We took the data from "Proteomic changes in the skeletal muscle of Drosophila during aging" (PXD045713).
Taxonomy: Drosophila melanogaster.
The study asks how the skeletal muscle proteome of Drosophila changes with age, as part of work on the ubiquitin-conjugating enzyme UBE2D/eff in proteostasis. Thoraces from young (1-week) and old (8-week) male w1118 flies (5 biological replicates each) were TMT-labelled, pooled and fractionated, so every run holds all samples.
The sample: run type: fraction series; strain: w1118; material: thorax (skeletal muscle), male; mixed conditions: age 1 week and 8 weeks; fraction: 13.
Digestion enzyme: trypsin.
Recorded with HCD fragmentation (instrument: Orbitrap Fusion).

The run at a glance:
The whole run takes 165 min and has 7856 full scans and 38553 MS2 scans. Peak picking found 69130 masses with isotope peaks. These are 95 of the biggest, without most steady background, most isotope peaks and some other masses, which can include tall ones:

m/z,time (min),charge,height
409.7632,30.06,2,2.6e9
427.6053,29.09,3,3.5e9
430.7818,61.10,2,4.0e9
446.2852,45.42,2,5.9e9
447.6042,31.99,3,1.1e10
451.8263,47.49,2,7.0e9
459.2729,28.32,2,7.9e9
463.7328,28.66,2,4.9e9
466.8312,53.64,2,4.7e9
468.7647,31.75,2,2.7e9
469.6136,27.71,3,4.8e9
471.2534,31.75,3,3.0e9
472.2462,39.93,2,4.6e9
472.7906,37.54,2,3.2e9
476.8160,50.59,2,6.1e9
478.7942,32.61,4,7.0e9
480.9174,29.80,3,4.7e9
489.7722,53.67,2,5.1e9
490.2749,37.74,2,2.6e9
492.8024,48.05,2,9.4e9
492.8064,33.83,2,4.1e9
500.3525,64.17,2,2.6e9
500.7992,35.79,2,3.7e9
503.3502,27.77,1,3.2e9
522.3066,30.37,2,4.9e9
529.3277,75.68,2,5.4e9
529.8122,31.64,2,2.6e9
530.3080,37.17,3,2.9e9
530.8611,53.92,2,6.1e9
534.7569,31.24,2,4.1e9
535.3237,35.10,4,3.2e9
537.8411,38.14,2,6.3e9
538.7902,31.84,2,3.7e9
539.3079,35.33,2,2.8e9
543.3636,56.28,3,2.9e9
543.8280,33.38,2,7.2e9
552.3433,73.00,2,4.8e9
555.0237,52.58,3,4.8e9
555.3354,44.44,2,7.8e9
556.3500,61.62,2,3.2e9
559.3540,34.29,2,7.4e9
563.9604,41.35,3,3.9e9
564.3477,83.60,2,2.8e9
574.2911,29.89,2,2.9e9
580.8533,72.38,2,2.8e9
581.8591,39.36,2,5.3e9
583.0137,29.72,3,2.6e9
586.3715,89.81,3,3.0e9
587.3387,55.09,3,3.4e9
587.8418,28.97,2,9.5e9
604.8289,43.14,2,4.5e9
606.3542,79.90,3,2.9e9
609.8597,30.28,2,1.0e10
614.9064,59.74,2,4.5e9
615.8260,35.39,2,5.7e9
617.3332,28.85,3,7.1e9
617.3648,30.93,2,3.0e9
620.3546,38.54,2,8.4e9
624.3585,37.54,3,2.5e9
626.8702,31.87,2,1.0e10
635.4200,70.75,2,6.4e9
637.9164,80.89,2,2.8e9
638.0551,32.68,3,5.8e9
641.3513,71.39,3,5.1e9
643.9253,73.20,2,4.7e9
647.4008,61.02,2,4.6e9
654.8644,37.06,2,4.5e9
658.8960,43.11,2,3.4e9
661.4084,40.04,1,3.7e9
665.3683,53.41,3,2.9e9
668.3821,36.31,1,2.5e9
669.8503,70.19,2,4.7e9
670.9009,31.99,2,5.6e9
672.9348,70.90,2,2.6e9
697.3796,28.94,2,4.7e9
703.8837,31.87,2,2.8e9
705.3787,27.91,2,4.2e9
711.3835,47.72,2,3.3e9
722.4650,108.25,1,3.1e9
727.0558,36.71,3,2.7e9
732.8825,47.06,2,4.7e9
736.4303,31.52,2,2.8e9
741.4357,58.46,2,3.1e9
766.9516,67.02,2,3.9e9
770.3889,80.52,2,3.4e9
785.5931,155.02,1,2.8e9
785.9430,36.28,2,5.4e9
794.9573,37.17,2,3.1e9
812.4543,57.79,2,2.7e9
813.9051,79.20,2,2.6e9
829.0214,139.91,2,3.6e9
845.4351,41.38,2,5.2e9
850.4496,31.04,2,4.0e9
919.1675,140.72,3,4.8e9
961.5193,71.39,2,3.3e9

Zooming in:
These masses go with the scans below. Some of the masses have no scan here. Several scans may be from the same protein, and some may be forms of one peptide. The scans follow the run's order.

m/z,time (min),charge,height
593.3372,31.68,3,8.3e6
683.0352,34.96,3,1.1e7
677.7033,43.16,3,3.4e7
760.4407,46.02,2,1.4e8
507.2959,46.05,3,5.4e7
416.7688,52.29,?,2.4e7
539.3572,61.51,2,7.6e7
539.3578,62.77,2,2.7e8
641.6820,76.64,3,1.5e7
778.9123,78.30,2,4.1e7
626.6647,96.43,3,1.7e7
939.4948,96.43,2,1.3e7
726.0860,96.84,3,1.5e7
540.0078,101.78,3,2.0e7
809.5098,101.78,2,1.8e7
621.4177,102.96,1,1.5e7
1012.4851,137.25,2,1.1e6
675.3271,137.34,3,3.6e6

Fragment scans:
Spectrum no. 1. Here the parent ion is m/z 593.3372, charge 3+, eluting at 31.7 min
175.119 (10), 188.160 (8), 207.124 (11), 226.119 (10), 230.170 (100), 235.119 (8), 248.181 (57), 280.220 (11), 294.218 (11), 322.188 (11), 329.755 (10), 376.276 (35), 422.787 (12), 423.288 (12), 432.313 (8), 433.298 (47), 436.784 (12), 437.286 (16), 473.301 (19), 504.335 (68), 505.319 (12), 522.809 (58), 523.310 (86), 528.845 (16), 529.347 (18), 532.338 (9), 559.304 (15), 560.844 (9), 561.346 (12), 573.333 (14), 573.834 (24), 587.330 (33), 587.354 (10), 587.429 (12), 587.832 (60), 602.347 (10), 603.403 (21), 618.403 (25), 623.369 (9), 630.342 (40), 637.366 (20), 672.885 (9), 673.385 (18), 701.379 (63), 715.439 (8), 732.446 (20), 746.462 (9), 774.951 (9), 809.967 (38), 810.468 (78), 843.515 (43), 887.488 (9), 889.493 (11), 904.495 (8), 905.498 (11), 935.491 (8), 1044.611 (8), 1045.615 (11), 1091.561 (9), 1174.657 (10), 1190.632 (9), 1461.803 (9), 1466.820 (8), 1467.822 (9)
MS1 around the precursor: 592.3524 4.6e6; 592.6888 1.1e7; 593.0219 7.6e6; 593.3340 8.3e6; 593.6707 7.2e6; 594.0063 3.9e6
Peak labels: y1 +K(tmt) at 376.276, y2 +E at 505.319, y3 +L at 618.403, y4 +Q at 746.462, y5 +P at 843.515, y13 at 1461.803, b5 at 559.304, b6 +A at 630.342, b7 +A at 701.379, b9 +PH at 935.491, a6 at 602.347, a7 at 673.385, precursor-H2O+++ at 587.330, cleaved tag at 230.170
Proposed peptides: {"(tmt)-SGGAGAAPHPQLEK(tmt)": "99%"}
Source protein: Bruchpilot, isoform N (brp, A0ACD4DAP6)

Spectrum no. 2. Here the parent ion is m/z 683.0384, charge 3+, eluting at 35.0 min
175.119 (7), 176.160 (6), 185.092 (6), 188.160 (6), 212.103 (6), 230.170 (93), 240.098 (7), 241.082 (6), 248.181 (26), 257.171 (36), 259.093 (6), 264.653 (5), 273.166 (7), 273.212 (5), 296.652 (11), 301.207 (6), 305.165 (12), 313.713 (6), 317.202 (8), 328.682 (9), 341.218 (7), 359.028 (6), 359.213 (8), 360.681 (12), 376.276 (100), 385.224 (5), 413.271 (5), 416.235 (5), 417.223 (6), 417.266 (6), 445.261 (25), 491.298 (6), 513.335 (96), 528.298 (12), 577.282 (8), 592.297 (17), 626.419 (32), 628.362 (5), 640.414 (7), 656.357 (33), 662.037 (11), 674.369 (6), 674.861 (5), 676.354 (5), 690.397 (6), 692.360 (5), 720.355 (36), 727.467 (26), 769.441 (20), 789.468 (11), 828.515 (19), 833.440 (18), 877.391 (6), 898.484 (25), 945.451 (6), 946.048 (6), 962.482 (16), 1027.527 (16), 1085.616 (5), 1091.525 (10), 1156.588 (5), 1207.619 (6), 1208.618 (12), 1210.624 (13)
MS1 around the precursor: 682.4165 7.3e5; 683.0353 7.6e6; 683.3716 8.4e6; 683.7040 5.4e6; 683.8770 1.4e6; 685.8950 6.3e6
Peak labels: y1 +K(tmt) at 376.276, y2 +H at 513.335, y2++ at 257.171, y3 +L at 626.419, y3++ at 313.713, y4 +T at 727.467, y5 +T at 828.515, y7 +EQ at 1085.616, b1 +(tmt)-S at 317.202, b2 +Q at 445.261, b3 +M(ox) at 592.297, b4 +Q at 720.355, b5 +L at 833.440, b6 +E at 962.482, b7 +E at 1091.525, b3-CH4SO at 528.298, b4-CH4SO at 656.357, b5-CH4SO at 769.441, b6-CH4SO at 898.484, b6-NH3 at 945.451, b7-CH4SO at 1027.527, a2 at 417.266, a4 at 692.360, int EE-H2O at 241.082, int EE at 259.093, cleaved tag at 230.170
Proposed peptides: {"(tmt)-SQM(ox)QLEEQTTLHK(tmt)": "99%"}
Source protein: Bruchpilot, isoform N (brp, A0ACD4DAP6)

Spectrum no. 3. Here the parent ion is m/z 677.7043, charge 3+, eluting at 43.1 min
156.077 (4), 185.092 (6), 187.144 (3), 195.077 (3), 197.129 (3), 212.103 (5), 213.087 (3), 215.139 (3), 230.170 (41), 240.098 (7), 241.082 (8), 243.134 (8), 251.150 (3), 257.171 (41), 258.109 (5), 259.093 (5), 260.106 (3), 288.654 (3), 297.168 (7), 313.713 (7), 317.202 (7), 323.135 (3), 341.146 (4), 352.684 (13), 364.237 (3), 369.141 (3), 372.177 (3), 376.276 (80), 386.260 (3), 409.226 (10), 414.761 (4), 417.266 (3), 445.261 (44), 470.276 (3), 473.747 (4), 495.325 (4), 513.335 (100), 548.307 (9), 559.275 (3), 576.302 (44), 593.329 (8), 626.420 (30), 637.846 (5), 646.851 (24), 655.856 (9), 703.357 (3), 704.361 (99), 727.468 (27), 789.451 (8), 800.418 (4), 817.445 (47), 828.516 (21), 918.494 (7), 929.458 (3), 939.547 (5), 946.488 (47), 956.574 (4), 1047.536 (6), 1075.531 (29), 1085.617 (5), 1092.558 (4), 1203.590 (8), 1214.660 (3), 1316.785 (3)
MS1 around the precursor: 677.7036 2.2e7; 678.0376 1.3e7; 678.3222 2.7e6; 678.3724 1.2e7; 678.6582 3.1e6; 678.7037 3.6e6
Relative to scan 2, this peptide measures about 16.00 Da lighter. The peaks in common include that scan's y1, y2, y2++, y3, y3++, y4, y5 and y7. Shifted by that mass: that scan's b3 to 576.302, b4 to 704.361, b5 to 817.445, b6 to 946.488, b7 to 1075.531.
Peak labels: y1 +K(tmt) at 376.276, y2 +H at 513.335, y2++ at 257.171, y3 +L at 626.420, y3++ at 313.713, y4 +T at 727.468, y4++ at 364.237, y5 +T at 828.516, y5++ at 414.761, y6 +Q at 956.574, y7 +E at 1085.617, y8 +E at 1214.660, b1 +(tmt)-S at 317.202, b2 +Q at 445.261, b3 +M at 576.302, b4 +Q at 704.361, b5 +L at 817.445, b6 +E at 946.488, b7 +E at 1075.531, b8 +Q at 1203.590, y2-H2O at 495.325, y6-NH3 at 939.547, y6-NH3++ at 470.276, y9-NH3++ at 655.856, b3-NH3 at 559.275, b5-NH3 at 800.418, b6-NH3 at 929.458, a2 at 417.266, a3 at 548.307, a5 at 789.451, a6 at 918.494, a7 at 1047.536, int TL-CO at 187.144, int TL-H2O at 197.129, int TL at 215.139, int EQ-H2O at 240.098, int EE-H2O at 241.082, int LE at 243.134, int LH at 251.150, int EQ at 258.109, int EE at 259.093, int QM at 260.106, int LEE at 372.177, cleaved tag at 230.170
Proposed peptides: {"(tmt)-SQMQLEEQTTLHK(tmt)": "99%"}
Source protein: Bruchpilot, isoform N (brp, A0ACD4DAP6)

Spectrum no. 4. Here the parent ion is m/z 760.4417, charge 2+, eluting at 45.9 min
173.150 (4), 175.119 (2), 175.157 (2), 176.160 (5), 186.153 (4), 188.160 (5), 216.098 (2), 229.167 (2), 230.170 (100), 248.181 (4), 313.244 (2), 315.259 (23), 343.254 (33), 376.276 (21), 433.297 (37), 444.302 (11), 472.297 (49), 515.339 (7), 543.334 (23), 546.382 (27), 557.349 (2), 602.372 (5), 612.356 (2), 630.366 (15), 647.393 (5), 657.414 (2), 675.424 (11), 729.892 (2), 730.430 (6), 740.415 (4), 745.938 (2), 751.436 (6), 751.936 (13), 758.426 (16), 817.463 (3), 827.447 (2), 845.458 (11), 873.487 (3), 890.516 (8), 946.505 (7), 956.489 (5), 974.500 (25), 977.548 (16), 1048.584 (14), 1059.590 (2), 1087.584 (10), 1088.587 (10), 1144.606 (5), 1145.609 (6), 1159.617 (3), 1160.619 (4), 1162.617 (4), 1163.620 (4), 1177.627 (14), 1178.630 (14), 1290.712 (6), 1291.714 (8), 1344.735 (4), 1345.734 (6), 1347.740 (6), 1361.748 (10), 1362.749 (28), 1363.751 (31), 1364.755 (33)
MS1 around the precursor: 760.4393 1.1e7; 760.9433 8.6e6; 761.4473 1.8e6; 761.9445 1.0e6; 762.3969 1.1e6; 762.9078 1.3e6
Peak labels: y1 +K(tmt) at 376.276, y2 +G at 433.297, y3 +L at 546.382, y4 +E at 675.424, y6 +QS at 890.516, y7 +S at 977.548, y8 +A at 1048.584, y9 +E at 1177.627, b1 +(tmt)-L at 343.254, b2 +E at 472.297, b3 +A at 543.334, b4 +S at 630.366, b5 +Q at 758.426, b6 +S at 845.458, b7 +E at 974.500, b8 +L at 1087.584, b9 +G at 1144.606, y4-H2O at 657.414, y6-NH3 at 873.487, y9-H2O at 1159.617, b4-H2O at 612.356, b5-H2O at 740.415, b6-H2O at 827.447, b7-H2O at 956.489, a1 at 315.259, a2 at 444.302, a3 at 515.339, a4 at 602.372, a5 at 730.430, a6 at 817.463, a7 at 946.505, a8 at 1059.590, precursor-H2O++ at 751.436, int SQ at 216.098, cleaved tag at 230.170, b8 M+1 at 1088.587, b9 M+1 at 1145.609, y9-H2O M+1 at 1160.619, y9 M+1 at 1178.630
Proposed peptides: {"(tmt)-LEASQSELGK(tmt)": "99%"}
Source protein: Bruchpilot, isoform N (brp, A0ACD4DAP6)

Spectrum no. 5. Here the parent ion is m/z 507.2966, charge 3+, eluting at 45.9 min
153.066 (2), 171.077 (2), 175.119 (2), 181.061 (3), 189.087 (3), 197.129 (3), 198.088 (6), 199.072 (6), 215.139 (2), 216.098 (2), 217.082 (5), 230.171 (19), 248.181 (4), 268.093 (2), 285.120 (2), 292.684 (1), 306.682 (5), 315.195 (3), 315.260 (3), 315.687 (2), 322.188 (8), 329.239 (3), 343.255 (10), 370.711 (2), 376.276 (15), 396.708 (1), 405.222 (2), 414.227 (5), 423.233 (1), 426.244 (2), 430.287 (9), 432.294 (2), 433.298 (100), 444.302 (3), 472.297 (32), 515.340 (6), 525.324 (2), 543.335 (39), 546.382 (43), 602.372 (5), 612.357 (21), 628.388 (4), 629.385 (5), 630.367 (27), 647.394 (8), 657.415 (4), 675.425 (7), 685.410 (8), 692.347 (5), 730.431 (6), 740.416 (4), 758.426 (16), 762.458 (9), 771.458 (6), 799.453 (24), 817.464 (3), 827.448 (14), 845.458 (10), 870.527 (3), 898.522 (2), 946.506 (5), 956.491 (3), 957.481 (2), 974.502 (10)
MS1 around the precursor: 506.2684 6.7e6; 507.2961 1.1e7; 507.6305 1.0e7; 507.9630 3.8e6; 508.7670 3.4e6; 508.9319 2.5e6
The same neutral mass as scan 4, in a different charge state and at about the same time. Recurring here: that scan's b4, b5, b6, b7, y1, y2, y3 and y4.
Peak labels: y1 +K(tmt) at 376.276, y2 +G at 433.298, y3 +L at 546.382, y4 +E at 675.425, y5 +S at 762.458, b1 +(tmt)-L at 343.255, b2 +E at 472.297, b3 +A at 543.335, b4 +S at 630.367, b5 +Q at 758.426, b6 +S at 845.458, b7 +E at 974.502, y4-H2O at 657.415, b3-H2O at 525.324, b4-H2O at 612.357, b5-H2O at 740.416, b6-H2O at 827.448, b7-H2O at 956.491, b7-NH3 at 957.481, a1 at 315.260, a2 at 444.302, a3 at 515.340, a4 at 602.372, a5 at 730.431, a6 at 817.464, a7 at 946.506, int SE-CO at 189.087, int SQ-H2O at 198.088, int SE-H2O at 199.072, int SQ at 216.098, int SE at 217.082, cleaved tag at 230.171
Proposed peptides: {"(tmt)-LEASQSELGK(tmt)": "99%"}
Source protein: Bruchpilot, isoform N (brp, A0ACD4DAP6)

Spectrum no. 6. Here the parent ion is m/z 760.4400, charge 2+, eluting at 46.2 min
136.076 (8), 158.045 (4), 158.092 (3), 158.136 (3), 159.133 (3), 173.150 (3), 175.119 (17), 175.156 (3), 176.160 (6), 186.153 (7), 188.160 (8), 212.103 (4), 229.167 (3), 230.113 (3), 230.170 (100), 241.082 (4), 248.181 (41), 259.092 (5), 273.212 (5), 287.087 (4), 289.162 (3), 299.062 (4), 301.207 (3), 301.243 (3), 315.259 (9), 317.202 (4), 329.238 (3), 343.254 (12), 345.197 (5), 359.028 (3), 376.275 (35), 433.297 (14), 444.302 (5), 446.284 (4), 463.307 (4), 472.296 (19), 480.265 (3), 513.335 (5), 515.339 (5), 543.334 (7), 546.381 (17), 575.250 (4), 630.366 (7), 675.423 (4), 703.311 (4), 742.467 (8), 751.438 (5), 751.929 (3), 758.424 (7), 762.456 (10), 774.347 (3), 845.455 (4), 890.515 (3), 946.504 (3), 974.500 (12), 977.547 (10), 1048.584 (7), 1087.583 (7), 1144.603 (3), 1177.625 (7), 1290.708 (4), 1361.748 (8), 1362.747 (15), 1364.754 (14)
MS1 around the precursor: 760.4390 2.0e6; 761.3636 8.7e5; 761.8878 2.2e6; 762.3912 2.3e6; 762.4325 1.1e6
The same neutral mass as scan 5, at another charge and at about the same time. Shared peaks include that scan's b5, b6, b7, y1, y2, y3, y4 and y5.
Peak labels: y1 +K(tmt) at 376.275, y2 +G at 433.297, y3 +L at 546.381, y4 +E at 675.423, y5 +S at 762.456, y6 +Q at 890.515, y7 +S at 977.547, y8 +A at 1048.584, y9 +E at 1177.625, b1 +(tmt)-L at 343.254, b2 +E at 472.296, b3 +A at 543.334, b4 +S at 630.366, b5 +Q at 758.424, b6 +S at 845.455, b7 +E at 974.500, b8 +L at 1087.583, b9 +G at 1144.603, a1 at 315.259, a2 at 444.302, a3 at 515.339, a7 at 946.504, precursor-H2O++ at 751.438, precursor-NH3++ at 751.929, cleaved tag at 230.170
Proposed peptides: {"(tmt)-LEASQSELGK(tmt)": "99%"}
Source protein: Bruchpilot, isoform N (brp, A0ACD4DAP6)

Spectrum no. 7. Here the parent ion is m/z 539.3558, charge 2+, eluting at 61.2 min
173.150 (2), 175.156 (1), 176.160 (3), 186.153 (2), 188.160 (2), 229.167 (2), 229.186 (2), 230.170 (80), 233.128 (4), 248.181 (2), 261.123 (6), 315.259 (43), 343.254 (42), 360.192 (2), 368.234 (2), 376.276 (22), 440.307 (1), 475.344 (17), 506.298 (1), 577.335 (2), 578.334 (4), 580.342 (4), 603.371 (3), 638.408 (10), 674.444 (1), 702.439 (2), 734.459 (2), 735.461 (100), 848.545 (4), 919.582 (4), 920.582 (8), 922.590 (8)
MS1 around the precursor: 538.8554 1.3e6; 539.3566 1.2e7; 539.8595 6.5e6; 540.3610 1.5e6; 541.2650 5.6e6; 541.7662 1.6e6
Peak labels: no assignments
Proposed peptides: none found

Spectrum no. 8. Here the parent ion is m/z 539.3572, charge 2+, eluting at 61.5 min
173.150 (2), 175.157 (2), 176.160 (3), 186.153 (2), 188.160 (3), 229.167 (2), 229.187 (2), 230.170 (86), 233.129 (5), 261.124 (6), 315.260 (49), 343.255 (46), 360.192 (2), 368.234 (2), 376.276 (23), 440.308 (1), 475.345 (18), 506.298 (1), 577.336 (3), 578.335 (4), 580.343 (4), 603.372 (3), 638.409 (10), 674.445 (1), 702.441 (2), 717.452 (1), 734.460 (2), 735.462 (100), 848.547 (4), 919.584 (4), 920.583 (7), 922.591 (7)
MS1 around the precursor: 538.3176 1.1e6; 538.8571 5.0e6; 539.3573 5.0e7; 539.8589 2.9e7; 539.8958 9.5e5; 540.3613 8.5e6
Peak labels: no assignments
Proposed peptides: no reliable match

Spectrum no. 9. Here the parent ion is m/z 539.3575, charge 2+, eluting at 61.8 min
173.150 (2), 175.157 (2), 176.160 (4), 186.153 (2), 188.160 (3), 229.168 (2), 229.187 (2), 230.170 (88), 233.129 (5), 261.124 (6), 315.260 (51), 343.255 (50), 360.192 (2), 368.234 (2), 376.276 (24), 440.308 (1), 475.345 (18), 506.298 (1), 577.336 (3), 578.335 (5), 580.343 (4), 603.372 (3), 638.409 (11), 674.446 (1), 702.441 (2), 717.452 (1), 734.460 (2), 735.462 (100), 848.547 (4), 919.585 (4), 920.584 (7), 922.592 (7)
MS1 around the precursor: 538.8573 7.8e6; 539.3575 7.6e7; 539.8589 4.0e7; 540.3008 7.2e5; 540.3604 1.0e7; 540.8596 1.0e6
Peak labels: no assignments
Proposed peptides: not identified

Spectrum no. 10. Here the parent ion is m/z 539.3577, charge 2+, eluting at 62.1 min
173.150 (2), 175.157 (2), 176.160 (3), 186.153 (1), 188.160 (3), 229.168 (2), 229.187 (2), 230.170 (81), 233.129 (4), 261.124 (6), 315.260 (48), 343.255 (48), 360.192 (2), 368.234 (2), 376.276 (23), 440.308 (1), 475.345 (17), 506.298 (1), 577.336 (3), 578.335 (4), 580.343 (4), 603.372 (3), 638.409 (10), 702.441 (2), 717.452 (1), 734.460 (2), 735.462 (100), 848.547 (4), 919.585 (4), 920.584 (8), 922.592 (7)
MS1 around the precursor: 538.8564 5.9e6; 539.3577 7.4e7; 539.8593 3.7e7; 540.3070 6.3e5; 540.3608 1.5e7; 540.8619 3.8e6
Peak labels: no assignments
Proposed peptides: no peptide assigned

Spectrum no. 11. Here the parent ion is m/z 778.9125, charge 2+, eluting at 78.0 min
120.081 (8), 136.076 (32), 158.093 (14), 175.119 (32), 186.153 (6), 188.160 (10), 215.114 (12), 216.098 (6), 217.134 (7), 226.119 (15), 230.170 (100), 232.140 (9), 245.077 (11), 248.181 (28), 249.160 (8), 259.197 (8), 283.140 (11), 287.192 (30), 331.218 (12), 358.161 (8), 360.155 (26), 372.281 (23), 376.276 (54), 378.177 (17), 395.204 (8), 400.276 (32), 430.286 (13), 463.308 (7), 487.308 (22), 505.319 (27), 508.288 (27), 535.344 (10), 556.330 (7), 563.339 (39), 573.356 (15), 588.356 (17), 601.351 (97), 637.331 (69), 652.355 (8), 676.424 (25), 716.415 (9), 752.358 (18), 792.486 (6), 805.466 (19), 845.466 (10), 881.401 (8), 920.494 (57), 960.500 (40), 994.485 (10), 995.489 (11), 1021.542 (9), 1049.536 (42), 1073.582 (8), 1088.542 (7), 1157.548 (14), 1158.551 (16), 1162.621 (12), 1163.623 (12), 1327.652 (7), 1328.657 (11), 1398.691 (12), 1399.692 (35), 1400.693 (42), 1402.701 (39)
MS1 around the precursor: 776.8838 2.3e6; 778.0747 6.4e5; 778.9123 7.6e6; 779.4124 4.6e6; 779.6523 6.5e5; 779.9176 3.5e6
Peak labels: y1 +R at 175.119, y2 +G at 232.140, y3 +Y at 395.204, y4 +L at 508.288, y5 +E at 637.331, y6 +D at 752.358, y7 +E at 881.401, y8 +L at 994.485, y9 +Y at 1157.548, b1 +(tmt)-G at 287.192, b2 +L at 400.276, b3 +Y at 563.339, b4 +L at 676.424, b5 +E at 805.466, b6 +D at 920.494, b7 +E at 1049.536, b8 +L at 1162.621, y1-NH3 at 158.093, y2-NH3 at 215.114, y3-NH3 at 378.177, a1 at 259.197, a2 at 372.281, a3 at 535.344, a7 at 1021.542, int ED at 245.077, int LED at 358.161, Y immonium at 136.076, cleaved tag at 230.170, y8 M+1 at 995.489, y9 M+1 at 1158.551, b8 M+1 at 1163.623
Proposed peptides: {"(tmt)-GLYLEDELYGR": "99%"}
Source protein: Bruchpilot, isoform N (brp, A0ACD4DAP6)

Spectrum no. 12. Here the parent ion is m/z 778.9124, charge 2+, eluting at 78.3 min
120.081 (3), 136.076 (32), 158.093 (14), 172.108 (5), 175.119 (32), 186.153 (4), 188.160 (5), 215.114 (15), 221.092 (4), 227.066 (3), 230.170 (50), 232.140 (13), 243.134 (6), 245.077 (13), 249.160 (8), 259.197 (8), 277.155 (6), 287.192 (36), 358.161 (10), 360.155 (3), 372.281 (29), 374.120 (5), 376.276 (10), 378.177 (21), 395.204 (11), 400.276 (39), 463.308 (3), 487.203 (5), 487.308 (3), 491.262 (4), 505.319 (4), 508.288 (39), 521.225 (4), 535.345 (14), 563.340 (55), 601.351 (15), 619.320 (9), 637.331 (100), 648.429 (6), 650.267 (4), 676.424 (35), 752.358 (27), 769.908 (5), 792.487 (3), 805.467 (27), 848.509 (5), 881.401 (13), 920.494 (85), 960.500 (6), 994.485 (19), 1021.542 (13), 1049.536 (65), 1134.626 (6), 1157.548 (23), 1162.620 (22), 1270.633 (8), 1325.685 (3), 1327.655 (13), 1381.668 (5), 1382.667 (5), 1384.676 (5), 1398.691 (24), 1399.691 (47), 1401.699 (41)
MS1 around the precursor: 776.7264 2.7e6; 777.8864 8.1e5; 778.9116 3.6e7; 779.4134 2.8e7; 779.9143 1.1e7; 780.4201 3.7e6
Same precursor as scan 11 and at about the same time. Recurring here: that scan's y2, y3, y4, y5, y6, y7, y8 and y9.
Peak labels: y1 +R at 175.119, y2 +G at 232.140, y3 +Y at 395.204, y4 +L at 508.288, y5 +E at 637.331, y6 +D at 752.358, y7 +E at 881.401, y8 +L at 994.485, y9 +Y at 1157.548, y10 +L at 1270.633, b1 +(tmt)-G at 287.192, b2 +L at 400.276, b3 +Y at 563.340, b4 +L at 676.424, b5 +E at 805.467, b6 +D at 920.494, b7 +E at 1049.536, b8 +L at 1162.620, b9 +Y at 1325.685, y1-NH3 at 158.093, y2-NH3 at 215.114, y3-NH3 at 378.177, y4-NH3 at 491.262, y5-H2O at 619.320, a1 at 259.197, a2 at 372.281, a3 at 535.345, a4 at 648.429, a7 at 1021.542, a8 at 1134.626, precursor-H2O++ at 769.908, int YG at 221.092, int ED-H2O at 227.066, int LE at 243.134, int ED at 245.077, int LY-CO at 249.160, int LY at 277.155, int LED at 358.161, int EDE at 374.120, int LEDE at 487.203, int YLED at 521.225, Y immonium at 136.076, cleaved tag at 230.170
Proposed peptides: {"(tmt)-GLYLEDELYGR": "99%"}
Source protein: Bruchpilot, isoform N (brp, A0ACD4DAP6)

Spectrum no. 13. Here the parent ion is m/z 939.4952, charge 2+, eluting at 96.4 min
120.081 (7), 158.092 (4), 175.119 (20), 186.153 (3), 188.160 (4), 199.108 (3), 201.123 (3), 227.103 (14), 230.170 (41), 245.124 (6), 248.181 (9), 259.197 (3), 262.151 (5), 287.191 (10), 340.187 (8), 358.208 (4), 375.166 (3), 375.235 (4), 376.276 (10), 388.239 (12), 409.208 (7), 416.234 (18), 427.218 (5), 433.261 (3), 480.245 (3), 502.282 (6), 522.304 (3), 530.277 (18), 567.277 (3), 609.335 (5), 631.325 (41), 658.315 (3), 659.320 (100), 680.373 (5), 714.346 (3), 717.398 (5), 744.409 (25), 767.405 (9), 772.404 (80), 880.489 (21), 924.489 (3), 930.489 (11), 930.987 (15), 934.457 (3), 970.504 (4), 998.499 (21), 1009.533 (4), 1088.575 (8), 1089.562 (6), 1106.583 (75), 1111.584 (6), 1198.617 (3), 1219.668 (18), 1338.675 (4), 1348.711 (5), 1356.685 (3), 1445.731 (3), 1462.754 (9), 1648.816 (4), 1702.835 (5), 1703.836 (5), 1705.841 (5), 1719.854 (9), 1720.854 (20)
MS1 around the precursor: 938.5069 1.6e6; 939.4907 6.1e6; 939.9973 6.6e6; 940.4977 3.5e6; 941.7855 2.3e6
Peak labels: y1 +R at 175.119, y2 +S at 262.151, y3 +L at 375.235, y4 +F at 522.304, y5 +S at 609.335, y6 +A at 680.373, y7 +S at 767.405, y8 +L at 880.489, y9 +E at 1009.533, y10 +P at 1106.583, y11 +I at 1219.668, y12 +E at 1348.711, y13 +N at 1462.754, b1 +(tmt)-G at 287.191, b2 +E at 416.234, b3 +N at 530.277, b4 +E at 659.320, b5 +I at 772.404, b7 +PE at 998.499, b8 +L at 1111.584, b9 +S at 1198.617, b11 +AS at 1356.685, y1-NH3 at 158.092, y2-NH3 at 245.124, y3-NH3 at 358.208, y10-H2O at 1088.575, y10-NH3 at 1089.562, y13-NH3 at 1445.731, b11-H2O at 1338.675, a1 at 259.197, a2 at 388.239, a3 at 502.282, a4 at 631.325, a5 at 744.409, a7 at 970.504, precursor-H2O++ at 930.489, precursor-NH3++ at 930.987, int PE-CO at 199.108, int LS at 201.123, int PE at 227.103, int EIP at 340.187, int PELS at 427.218, F immonium at 120.081, cleaved tag at 230.170
Proposed peptides: {"(tmt)-GENEIPELSASFLSR": "99%"}
Source protein: ABC-type glutathione-S-conjugate transporter (MRP, Q7KTC0)

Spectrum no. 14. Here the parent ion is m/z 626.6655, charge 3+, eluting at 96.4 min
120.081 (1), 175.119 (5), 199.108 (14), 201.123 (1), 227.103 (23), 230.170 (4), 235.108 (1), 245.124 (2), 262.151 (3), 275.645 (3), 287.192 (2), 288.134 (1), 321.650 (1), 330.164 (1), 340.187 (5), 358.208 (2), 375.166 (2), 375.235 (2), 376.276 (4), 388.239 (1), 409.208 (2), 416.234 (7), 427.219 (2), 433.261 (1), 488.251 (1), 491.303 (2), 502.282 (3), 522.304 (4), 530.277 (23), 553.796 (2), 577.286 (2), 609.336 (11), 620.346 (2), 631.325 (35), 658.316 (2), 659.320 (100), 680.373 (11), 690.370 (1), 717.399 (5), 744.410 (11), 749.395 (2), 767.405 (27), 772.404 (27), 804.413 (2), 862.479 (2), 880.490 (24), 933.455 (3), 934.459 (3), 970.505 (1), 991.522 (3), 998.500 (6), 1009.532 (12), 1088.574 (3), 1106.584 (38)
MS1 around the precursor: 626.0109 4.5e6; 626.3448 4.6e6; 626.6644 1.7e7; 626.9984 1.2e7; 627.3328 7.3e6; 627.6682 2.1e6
Same neutral mass as scan 13, in a different charge state and at about the same time. Shared peaks include that scan's y3, y4, y5, y6, y7, y8, y9 and y10.
Peak labels: y1 +R at 175.119, y2 +S at 262.151, y3 +L at 375.235, y4 +F at 522.304, y5 +S at 609.336, y6 +A at 680.373, y7 +S at 767.405, y8 +L at 880.490, y9 +E at 1009.532, y10 +P at 1106.584, y10++ at 553.796, b1 +(tmt)-G at 287.192, b2 +E at 416.234, b3 +N at 530.277, b4 +E at 659.320, b5 +I at 772.404, b7 +PE at 998.500, y2-NH3 at 245.124, y3-NH3 at 358.208, y7-H2O at 749.395, y8-H2O at 862.479, y9-H2O at 991.522, y10-H2O at 1088.574, a2 at 388.239, a3 at 502.282, a4 at 631.325, a5 at 744.410, a7 at 970.505, int PE-CO at 199.108, int LS at 201.123, int PE at 227.103, int SF at 235.108, int ELS at 330.164, int EIP at 340.187, int PELS at 427.219, F immonium at 120.081, cleaved tag at 230.170
Proposed peptides: {"(tmt)-GENEIPELSASFLSR": "99%"}
Source protein: ABC-type glutathione-S-conjugate transporter (MRP, Q7KTC0)

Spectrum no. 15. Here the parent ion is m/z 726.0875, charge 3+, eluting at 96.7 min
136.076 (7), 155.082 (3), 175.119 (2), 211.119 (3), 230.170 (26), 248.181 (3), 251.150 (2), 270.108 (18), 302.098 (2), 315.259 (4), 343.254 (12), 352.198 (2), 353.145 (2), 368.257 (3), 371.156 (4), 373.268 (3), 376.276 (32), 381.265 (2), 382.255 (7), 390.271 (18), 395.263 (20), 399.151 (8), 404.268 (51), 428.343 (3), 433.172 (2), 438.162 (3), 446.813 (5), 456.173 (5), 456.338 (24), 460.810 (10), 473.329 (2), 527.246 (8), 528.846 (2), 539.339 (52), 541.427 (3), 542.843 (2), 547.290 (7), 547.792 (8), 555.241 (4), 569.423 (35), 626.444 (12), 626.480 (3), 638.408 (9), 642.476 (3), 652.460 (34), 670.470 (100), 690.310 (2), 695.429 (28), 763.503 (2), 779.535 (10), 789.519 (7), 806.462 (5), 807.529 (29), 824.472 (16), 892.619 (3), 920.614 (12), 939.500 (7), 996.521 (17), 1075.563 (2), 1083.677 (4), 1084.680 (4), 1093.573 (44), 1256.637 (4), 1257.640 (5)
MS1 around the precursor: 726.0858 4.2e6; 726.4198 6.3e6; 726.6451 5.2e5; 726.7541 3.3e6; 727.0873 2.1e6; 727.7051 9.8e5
Peak labels: y1 +K(tmt) at 376.276, y2 +Y at 539.339, y3 +V at 638.408, y4 +G at 695.429, y5 +E at 824.472, y6 +D at 939.500, y7 +G at 996.521, y8 +P at 1093.573, y8++ at 547.290, y9 +Y at 1256.637, b1 +(tmt)-L at 343.254, b2 +L at 456.338, b3 +I at 569.423, b4 +T at 670.470, b5 +H at 807.529, b5++ at 404.268, b6 +L at 920.614, b6++ at 460.810, b7 +Y at 1083.677, y5-H2O at 806.462, y8-H2O at 1075.563, b4-H2O at 652.460, b5-H2O at 789.519, b5-H2O++ at 395.263, a1 at 315.259, a2 at 428.343, a3 at 541.427, a4 at 642.476, a5 at 779.535, a6 at 892.619, int PG at 155.082, int HL at 251.150, int PGD at 270.108, int GDE at 302.098, int ITH at 352.198, int PGDE at 399.151, int YPGD at 433.172, int PGDEG at 456.173, int PGDEGV at 555.241, Y immonium at 136.076, cleaved tag at 230.170, y8++ M+1 at 547.792, b7 M+1 at 1084.680, y9 M+1 at 1257.640
Proposed peptides: {"(tmt)-LLITHLYPGDEGVYK(tmt)": "99%"}
Source protein: PDGF- and VEGF-receptor related, isoform J (Pvr, E1JHB7)

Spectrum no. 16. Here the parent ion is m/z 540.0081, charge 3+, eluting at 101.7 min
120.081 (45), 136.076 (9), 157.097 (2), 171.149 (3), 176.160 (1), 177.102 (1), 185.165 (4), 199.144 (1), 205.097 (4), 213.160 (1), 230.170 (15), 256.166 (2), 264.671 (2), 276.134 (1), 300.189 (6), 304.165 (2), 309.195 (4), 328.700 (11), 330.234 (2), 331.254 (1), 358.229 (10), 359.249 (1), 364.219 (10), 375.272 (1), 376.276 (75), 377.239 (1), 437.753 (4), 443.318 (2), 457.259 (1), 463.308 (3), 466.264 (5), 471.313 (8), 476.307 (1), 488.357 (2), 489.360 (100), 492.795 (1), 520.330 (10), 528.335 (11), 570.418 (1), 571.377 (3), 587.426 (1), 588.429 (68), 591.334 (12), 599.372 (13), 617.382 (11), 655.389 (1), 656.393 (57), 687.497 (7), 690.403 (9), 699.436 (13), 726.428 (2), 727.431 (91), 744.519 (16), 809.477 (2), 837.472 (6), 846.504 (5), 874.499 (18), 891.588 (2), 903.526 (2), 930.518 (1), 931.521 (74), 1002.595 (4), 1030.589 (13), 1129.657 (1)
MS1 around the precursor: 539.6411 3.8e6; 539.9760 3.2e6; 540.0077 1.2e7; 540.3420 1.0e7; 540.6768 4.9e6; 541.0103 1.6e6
Peak labels: y1 +K(tmt) at 376.276, y2 +L at 489.360, y3 +V at 588.429, y4 +V at 687.497, y5 +G at 744.519, y6 +F at 891.588, b1 +(tmt)-Q at 358.229, b2 +L at 471.313, b3 +G at 528.335, b4 +A at 599.372, b5 +G at 656.393, b6 +A at 727.431, b7 +F at 874.499, b8 +G at 931.521, b9 +V at 1030.589, b10 +V at 1129.657, y1-NH3 at 359.249, y3-H2O at 570.418, a1 at 330.234, a2 at 443.318, a4 at 571.377, a6 at 699.436, a7 at 846.504, a8 at 903.526, a9 at 1002.595, int GV at 157.097, int VV-CO at 171.149, int FG-CO at 177.102, int VL-CO at 185.165, int VV at 199.144, int FG at 205.097, int VL at 213.160, int GVV at 256.166, int GAF at 276.134, int FGV at 304.165, F immonium at 120.081, cleaved tag at 230.170
Proposed peptides: {"(tmt)-QLGAGAFGVVLK(tmt)": "99%"}
Source protein: PDGF- and VEGF-receptor related, isoform J (Pvr, E1JHB7)

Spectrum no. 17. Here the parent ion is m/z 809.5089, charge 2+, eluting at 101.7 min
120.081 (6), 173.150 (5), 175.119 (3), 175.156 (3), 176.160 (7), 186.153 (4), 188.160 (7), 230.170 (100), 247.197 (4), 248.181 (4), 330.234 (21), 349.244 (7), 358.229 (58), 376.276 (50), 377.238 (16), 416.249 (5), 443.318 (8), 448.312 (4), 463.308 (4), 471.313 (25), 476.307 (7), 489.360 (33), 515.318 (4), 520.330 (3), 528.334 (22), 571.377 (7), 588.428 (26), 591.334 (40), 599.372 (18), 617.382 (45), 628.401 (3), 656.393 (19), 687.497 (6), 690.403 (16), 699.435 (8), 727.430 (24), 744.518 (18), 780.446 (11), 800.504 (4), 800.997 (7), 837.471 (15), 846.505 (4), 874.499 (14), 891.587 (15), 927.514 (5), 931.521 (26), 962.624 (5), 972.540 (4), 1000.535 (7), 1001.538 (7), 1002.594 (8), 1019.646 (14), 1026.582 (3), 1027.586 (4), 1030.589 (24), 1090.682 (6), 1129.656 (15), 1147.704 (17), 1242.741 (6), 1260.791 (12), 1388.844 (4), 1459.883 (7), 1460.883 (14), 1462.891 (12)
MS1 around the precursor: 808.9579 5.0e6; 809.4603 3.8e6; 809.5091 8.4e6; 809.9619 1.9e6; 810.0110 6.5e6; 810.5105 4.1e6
Same neutral mass as scan 16, in a different charge state and at about the same time. Recurring here: that scan's b9, b10, y1, y2, y3, y4, y5 and y6.
Peak labels: y1 +K(tmt) at 376.276, y2 +L at 489.360, y3 +V at 588.428, y4 +V at 687.497, y5 +G at 744.518, y6 +F at 891.587, y7 +A at 962.624, y8 +G at 1019.646, y9 +A at 1090.682, y10 +G at 1147.704, y11 +L at 1260.791, b1 +(tmt)-Q at 358.229, b2 +L at 471.313, b3 +G at 528.334, b4 +A at 599.372, b5 +G at 656.393, b6 +A at 727.430, b7 +F at 874.499, b8 +G at 931.521, b9 +V at 1030.589, b10 +V at 1129.656, b11 +L at 1242.741, a1 at 330.234, a2 at 443.318, a4 at 571.377, a5 at 628.401, a6 at 699.435, a7 at 846.505, a9 at 1002.594, precursor-H2O++ at 800.504, precursor-NH3++ at 800.997, F immonium at 120.081, cleaved tag at 230.170
Proposed peptides: {"(tmt)-QLGAGAFGVVLK(tmt)": "99%"}
Source protein: PDGF- and VEGF-receptor related, isoform J (Pvr, E1JHB7)

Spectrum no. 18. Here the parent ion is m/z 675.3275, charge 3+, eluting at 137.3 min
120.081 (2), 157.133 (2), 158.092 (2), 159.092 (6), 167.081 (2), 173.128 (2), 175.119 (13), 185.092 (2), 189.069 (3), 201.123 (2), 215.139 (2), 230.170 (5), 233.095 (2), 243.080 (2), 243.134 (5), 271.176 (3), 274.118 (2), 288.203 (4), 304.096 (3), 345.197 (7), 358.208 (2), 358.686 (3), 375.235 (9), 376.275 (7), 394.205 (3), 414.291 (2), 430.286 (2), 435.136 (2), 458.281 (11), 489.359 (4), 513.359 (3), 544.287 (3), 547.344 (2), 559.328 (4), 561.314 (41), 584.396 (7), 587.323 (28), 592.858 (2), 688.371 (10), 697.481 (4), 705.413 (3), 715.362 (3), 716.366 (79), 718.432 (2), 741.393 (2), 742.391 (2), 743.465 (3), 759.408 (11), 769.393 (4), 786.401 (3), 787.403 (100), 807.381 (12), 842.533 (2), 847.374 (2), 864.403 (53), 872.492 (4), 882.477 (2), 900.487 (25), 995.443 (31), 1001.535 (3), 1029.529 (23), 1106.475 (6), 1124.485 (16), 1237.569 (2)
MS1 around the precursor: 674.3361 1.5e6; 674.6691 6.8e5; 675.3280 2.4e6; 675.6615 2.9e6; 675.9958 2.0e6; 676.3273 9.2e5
Peak labels: y1 +R at 175.119, y2 +L at 288.203, y3 +S at 375.235, y4 +W at 561.314, y6 +MD at 807.381, y7 +G at 864.403, y8 +M at 995.443, y9 +E at 1124.485, y10 +L at 1237.569, b1 +(tmt)-D at 345.197, b2 +L at 458.281, b3 +E at 587.323, b4 +E at 716.366, b5 +A at 787.403, b6 +L at 900.487, b7 +E at 1029.529, y1-NH3 at 158.092, y2-NH3 at 271.176, y3-NH3 at 358.208, y4-NH3 at 544.287, y7-NH3 at 847.374, y9-H2O at 1106.475, b5-H2O at 769.393, b6-H2O at 882.477, a2 at 430.286, a3 at 559.328, a4 at 688.371, a5 at 759.408, a6 at 872.492, a7 at 1001.535, int SL-CO at 173.128, int MG at 189.069, int SL at 201.123, int LE-CO at 215.139, int LE at 243.134, int WS at 274.118, int GMD at 304.096, int MGMD at 435.136, W immonium at 159.092, cleaved tag at 230.170
Proposed peptides: {"(tmt)-DLEEALEMGMDWSLR": "99%"}
Source protein: RNA-splicing ligase RtcB homolog (RtcB, Q9VIW7)

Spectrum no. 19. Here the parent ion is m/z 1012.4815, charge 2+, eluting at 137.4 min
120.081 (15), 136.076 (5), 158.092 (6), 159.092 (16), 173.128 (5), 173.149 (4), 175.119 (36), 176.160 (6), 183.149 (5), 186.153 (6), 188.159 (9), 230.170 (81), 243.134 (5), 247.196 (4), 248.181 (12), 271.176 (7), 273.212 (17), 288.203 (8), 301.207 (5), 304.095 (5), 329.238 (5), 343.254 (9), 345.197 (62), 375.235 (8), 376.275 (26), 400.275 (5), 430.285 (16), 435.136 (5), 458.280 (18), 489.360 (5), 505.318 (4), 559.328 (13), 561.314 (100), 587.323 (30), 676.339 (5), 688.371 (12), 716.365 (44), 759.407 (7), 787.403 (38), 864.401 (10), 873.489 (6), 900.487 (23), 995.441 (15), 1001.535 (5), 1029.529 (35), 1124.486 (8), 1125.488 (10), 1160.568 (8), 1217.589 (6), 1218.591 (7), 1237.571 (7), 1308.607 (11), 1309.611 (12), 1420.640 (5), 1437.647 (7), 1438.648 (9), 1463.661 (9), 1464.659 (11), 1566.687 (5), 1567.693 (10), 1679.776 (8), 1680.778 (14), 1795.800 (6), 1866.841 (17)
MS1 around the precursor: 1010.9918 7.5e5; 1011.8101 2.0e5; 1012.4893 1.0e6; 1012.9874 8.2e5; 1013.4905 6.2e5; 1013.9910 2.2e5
The same neutral mass as scan 18, in a different charge state and at about the same time. Recurring here: scan 18's y1, y2, y3, y4, y7, y8, y9 and y10.
Peak labels: y1 +R at 175.119, y2 +L at 288.203, y3 +S at 375.235, y4 +W at 561.314, y5 +D at 676.339, y7 +GM at 864.401, y8 +M at 995.441, y9 +E at 1124.486, y10 +L at 1237.571, y11 +A at 1308.607, y12 +E at 1437.647, y13 +E at 1566.687, y14 +L at 1679.776, b1 +(tmt)-D at 345.197, b2 +L at 458.280, b3 +E at 587.323, b4 +E at 716.365, b5 +A at 787.403, b6 +L at 900.487, b7 +E at 1029.529, b8 +M at 1160.568, b9 +G at 1217.589, b11 +MD at 1463.661, y1-NH3 at 158.092, y2-NH3 at 271.176, a2 at 430.285, a3 at 559.328, a4 at 688.371, a5 at 759.407, a7 at 1001.535, int LE at 243.134, int GMD at 304.095, int MGMD at 435.136, W immonium at 159.092, cleaved tag at 230.170, y9 M+1 at 1125.488, b9 M+1 at 1218.591, y11 M+1 at 1309.611, y12 M+1 at 1438.648, b11 M+1 at 1464.659, y14 M+1 at 1680.778
Proposed peptides: {"(tmt)-DLEEALEMGMDWSLR": "90%"}
Source protein: RNA-splicing ligase RtcB homolog (RtcB, Q9VIW7)

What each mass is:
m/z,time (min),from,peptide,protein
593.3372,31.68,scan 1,(tmt)-SGGAGAAPHPQLEK(tmt),brp
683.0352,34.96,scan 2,(tmt)-SQM(ox)QLEEQTTLHK(tmt),brp
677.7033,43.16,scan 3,(tmt)-SQMQLEEQTTLHK(tmt),brp
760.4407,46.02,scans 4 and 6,(tmt)-LEASQSELGK(tmt),brp
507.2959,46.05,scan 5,(tmt)-LEASQSELGK(tmt),brp
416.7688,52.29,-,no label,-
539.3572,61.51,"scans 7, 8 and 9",no label,-
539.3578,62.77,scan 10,no label,-
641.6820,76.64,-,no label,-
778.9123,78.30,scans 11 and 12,(tmt)-GLYLEDELYGR,brp
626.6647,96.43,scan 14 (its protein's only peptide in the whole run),(tmt)-GENEIPELSASFLSR,MRP (rests on one peptide)
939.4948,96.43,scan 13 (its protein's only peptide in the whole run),(tmt)-GENEIPELSASFLSR,MRP (rests on one peptide)
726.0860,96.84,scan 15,(tmt)-LLITHLYPGDEGVYK(tmt),Pvr
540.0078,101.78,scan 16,(tmt)-QLGAGAFGVVLK(tmt),Pvr
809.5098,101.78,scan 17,(tmt)-QLGAGAFGVVLK(tmt),Pvr
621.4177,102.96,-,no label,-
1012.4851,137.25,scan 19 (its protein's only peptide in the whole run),(tmt)-DLEEALEMGMDWSLR,RtcB (rests on one peptide)
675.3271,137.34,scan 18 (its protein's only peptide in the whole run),(tmt)-DLEEALEMGMDWSLR,RtcB (rests on one peptide)

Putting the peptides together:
- Scans 1, 2, 3, 4, 5, 6, 11 and 12: 4 peptides of Bruchpilot, isoform N (brp, A0ACD4DAP6). These scans cover residues 122-132, 1004-1013, 1056-1068 and 1775-1788 of its 2243 residues.
- Scans 15, 16 and 17: 2 peptides of PDGF- and VEGF-receptor related, isoform J (Pvr, E1JHB7). These scans cover residues 819-833 and 940-951 of its 1577 residues.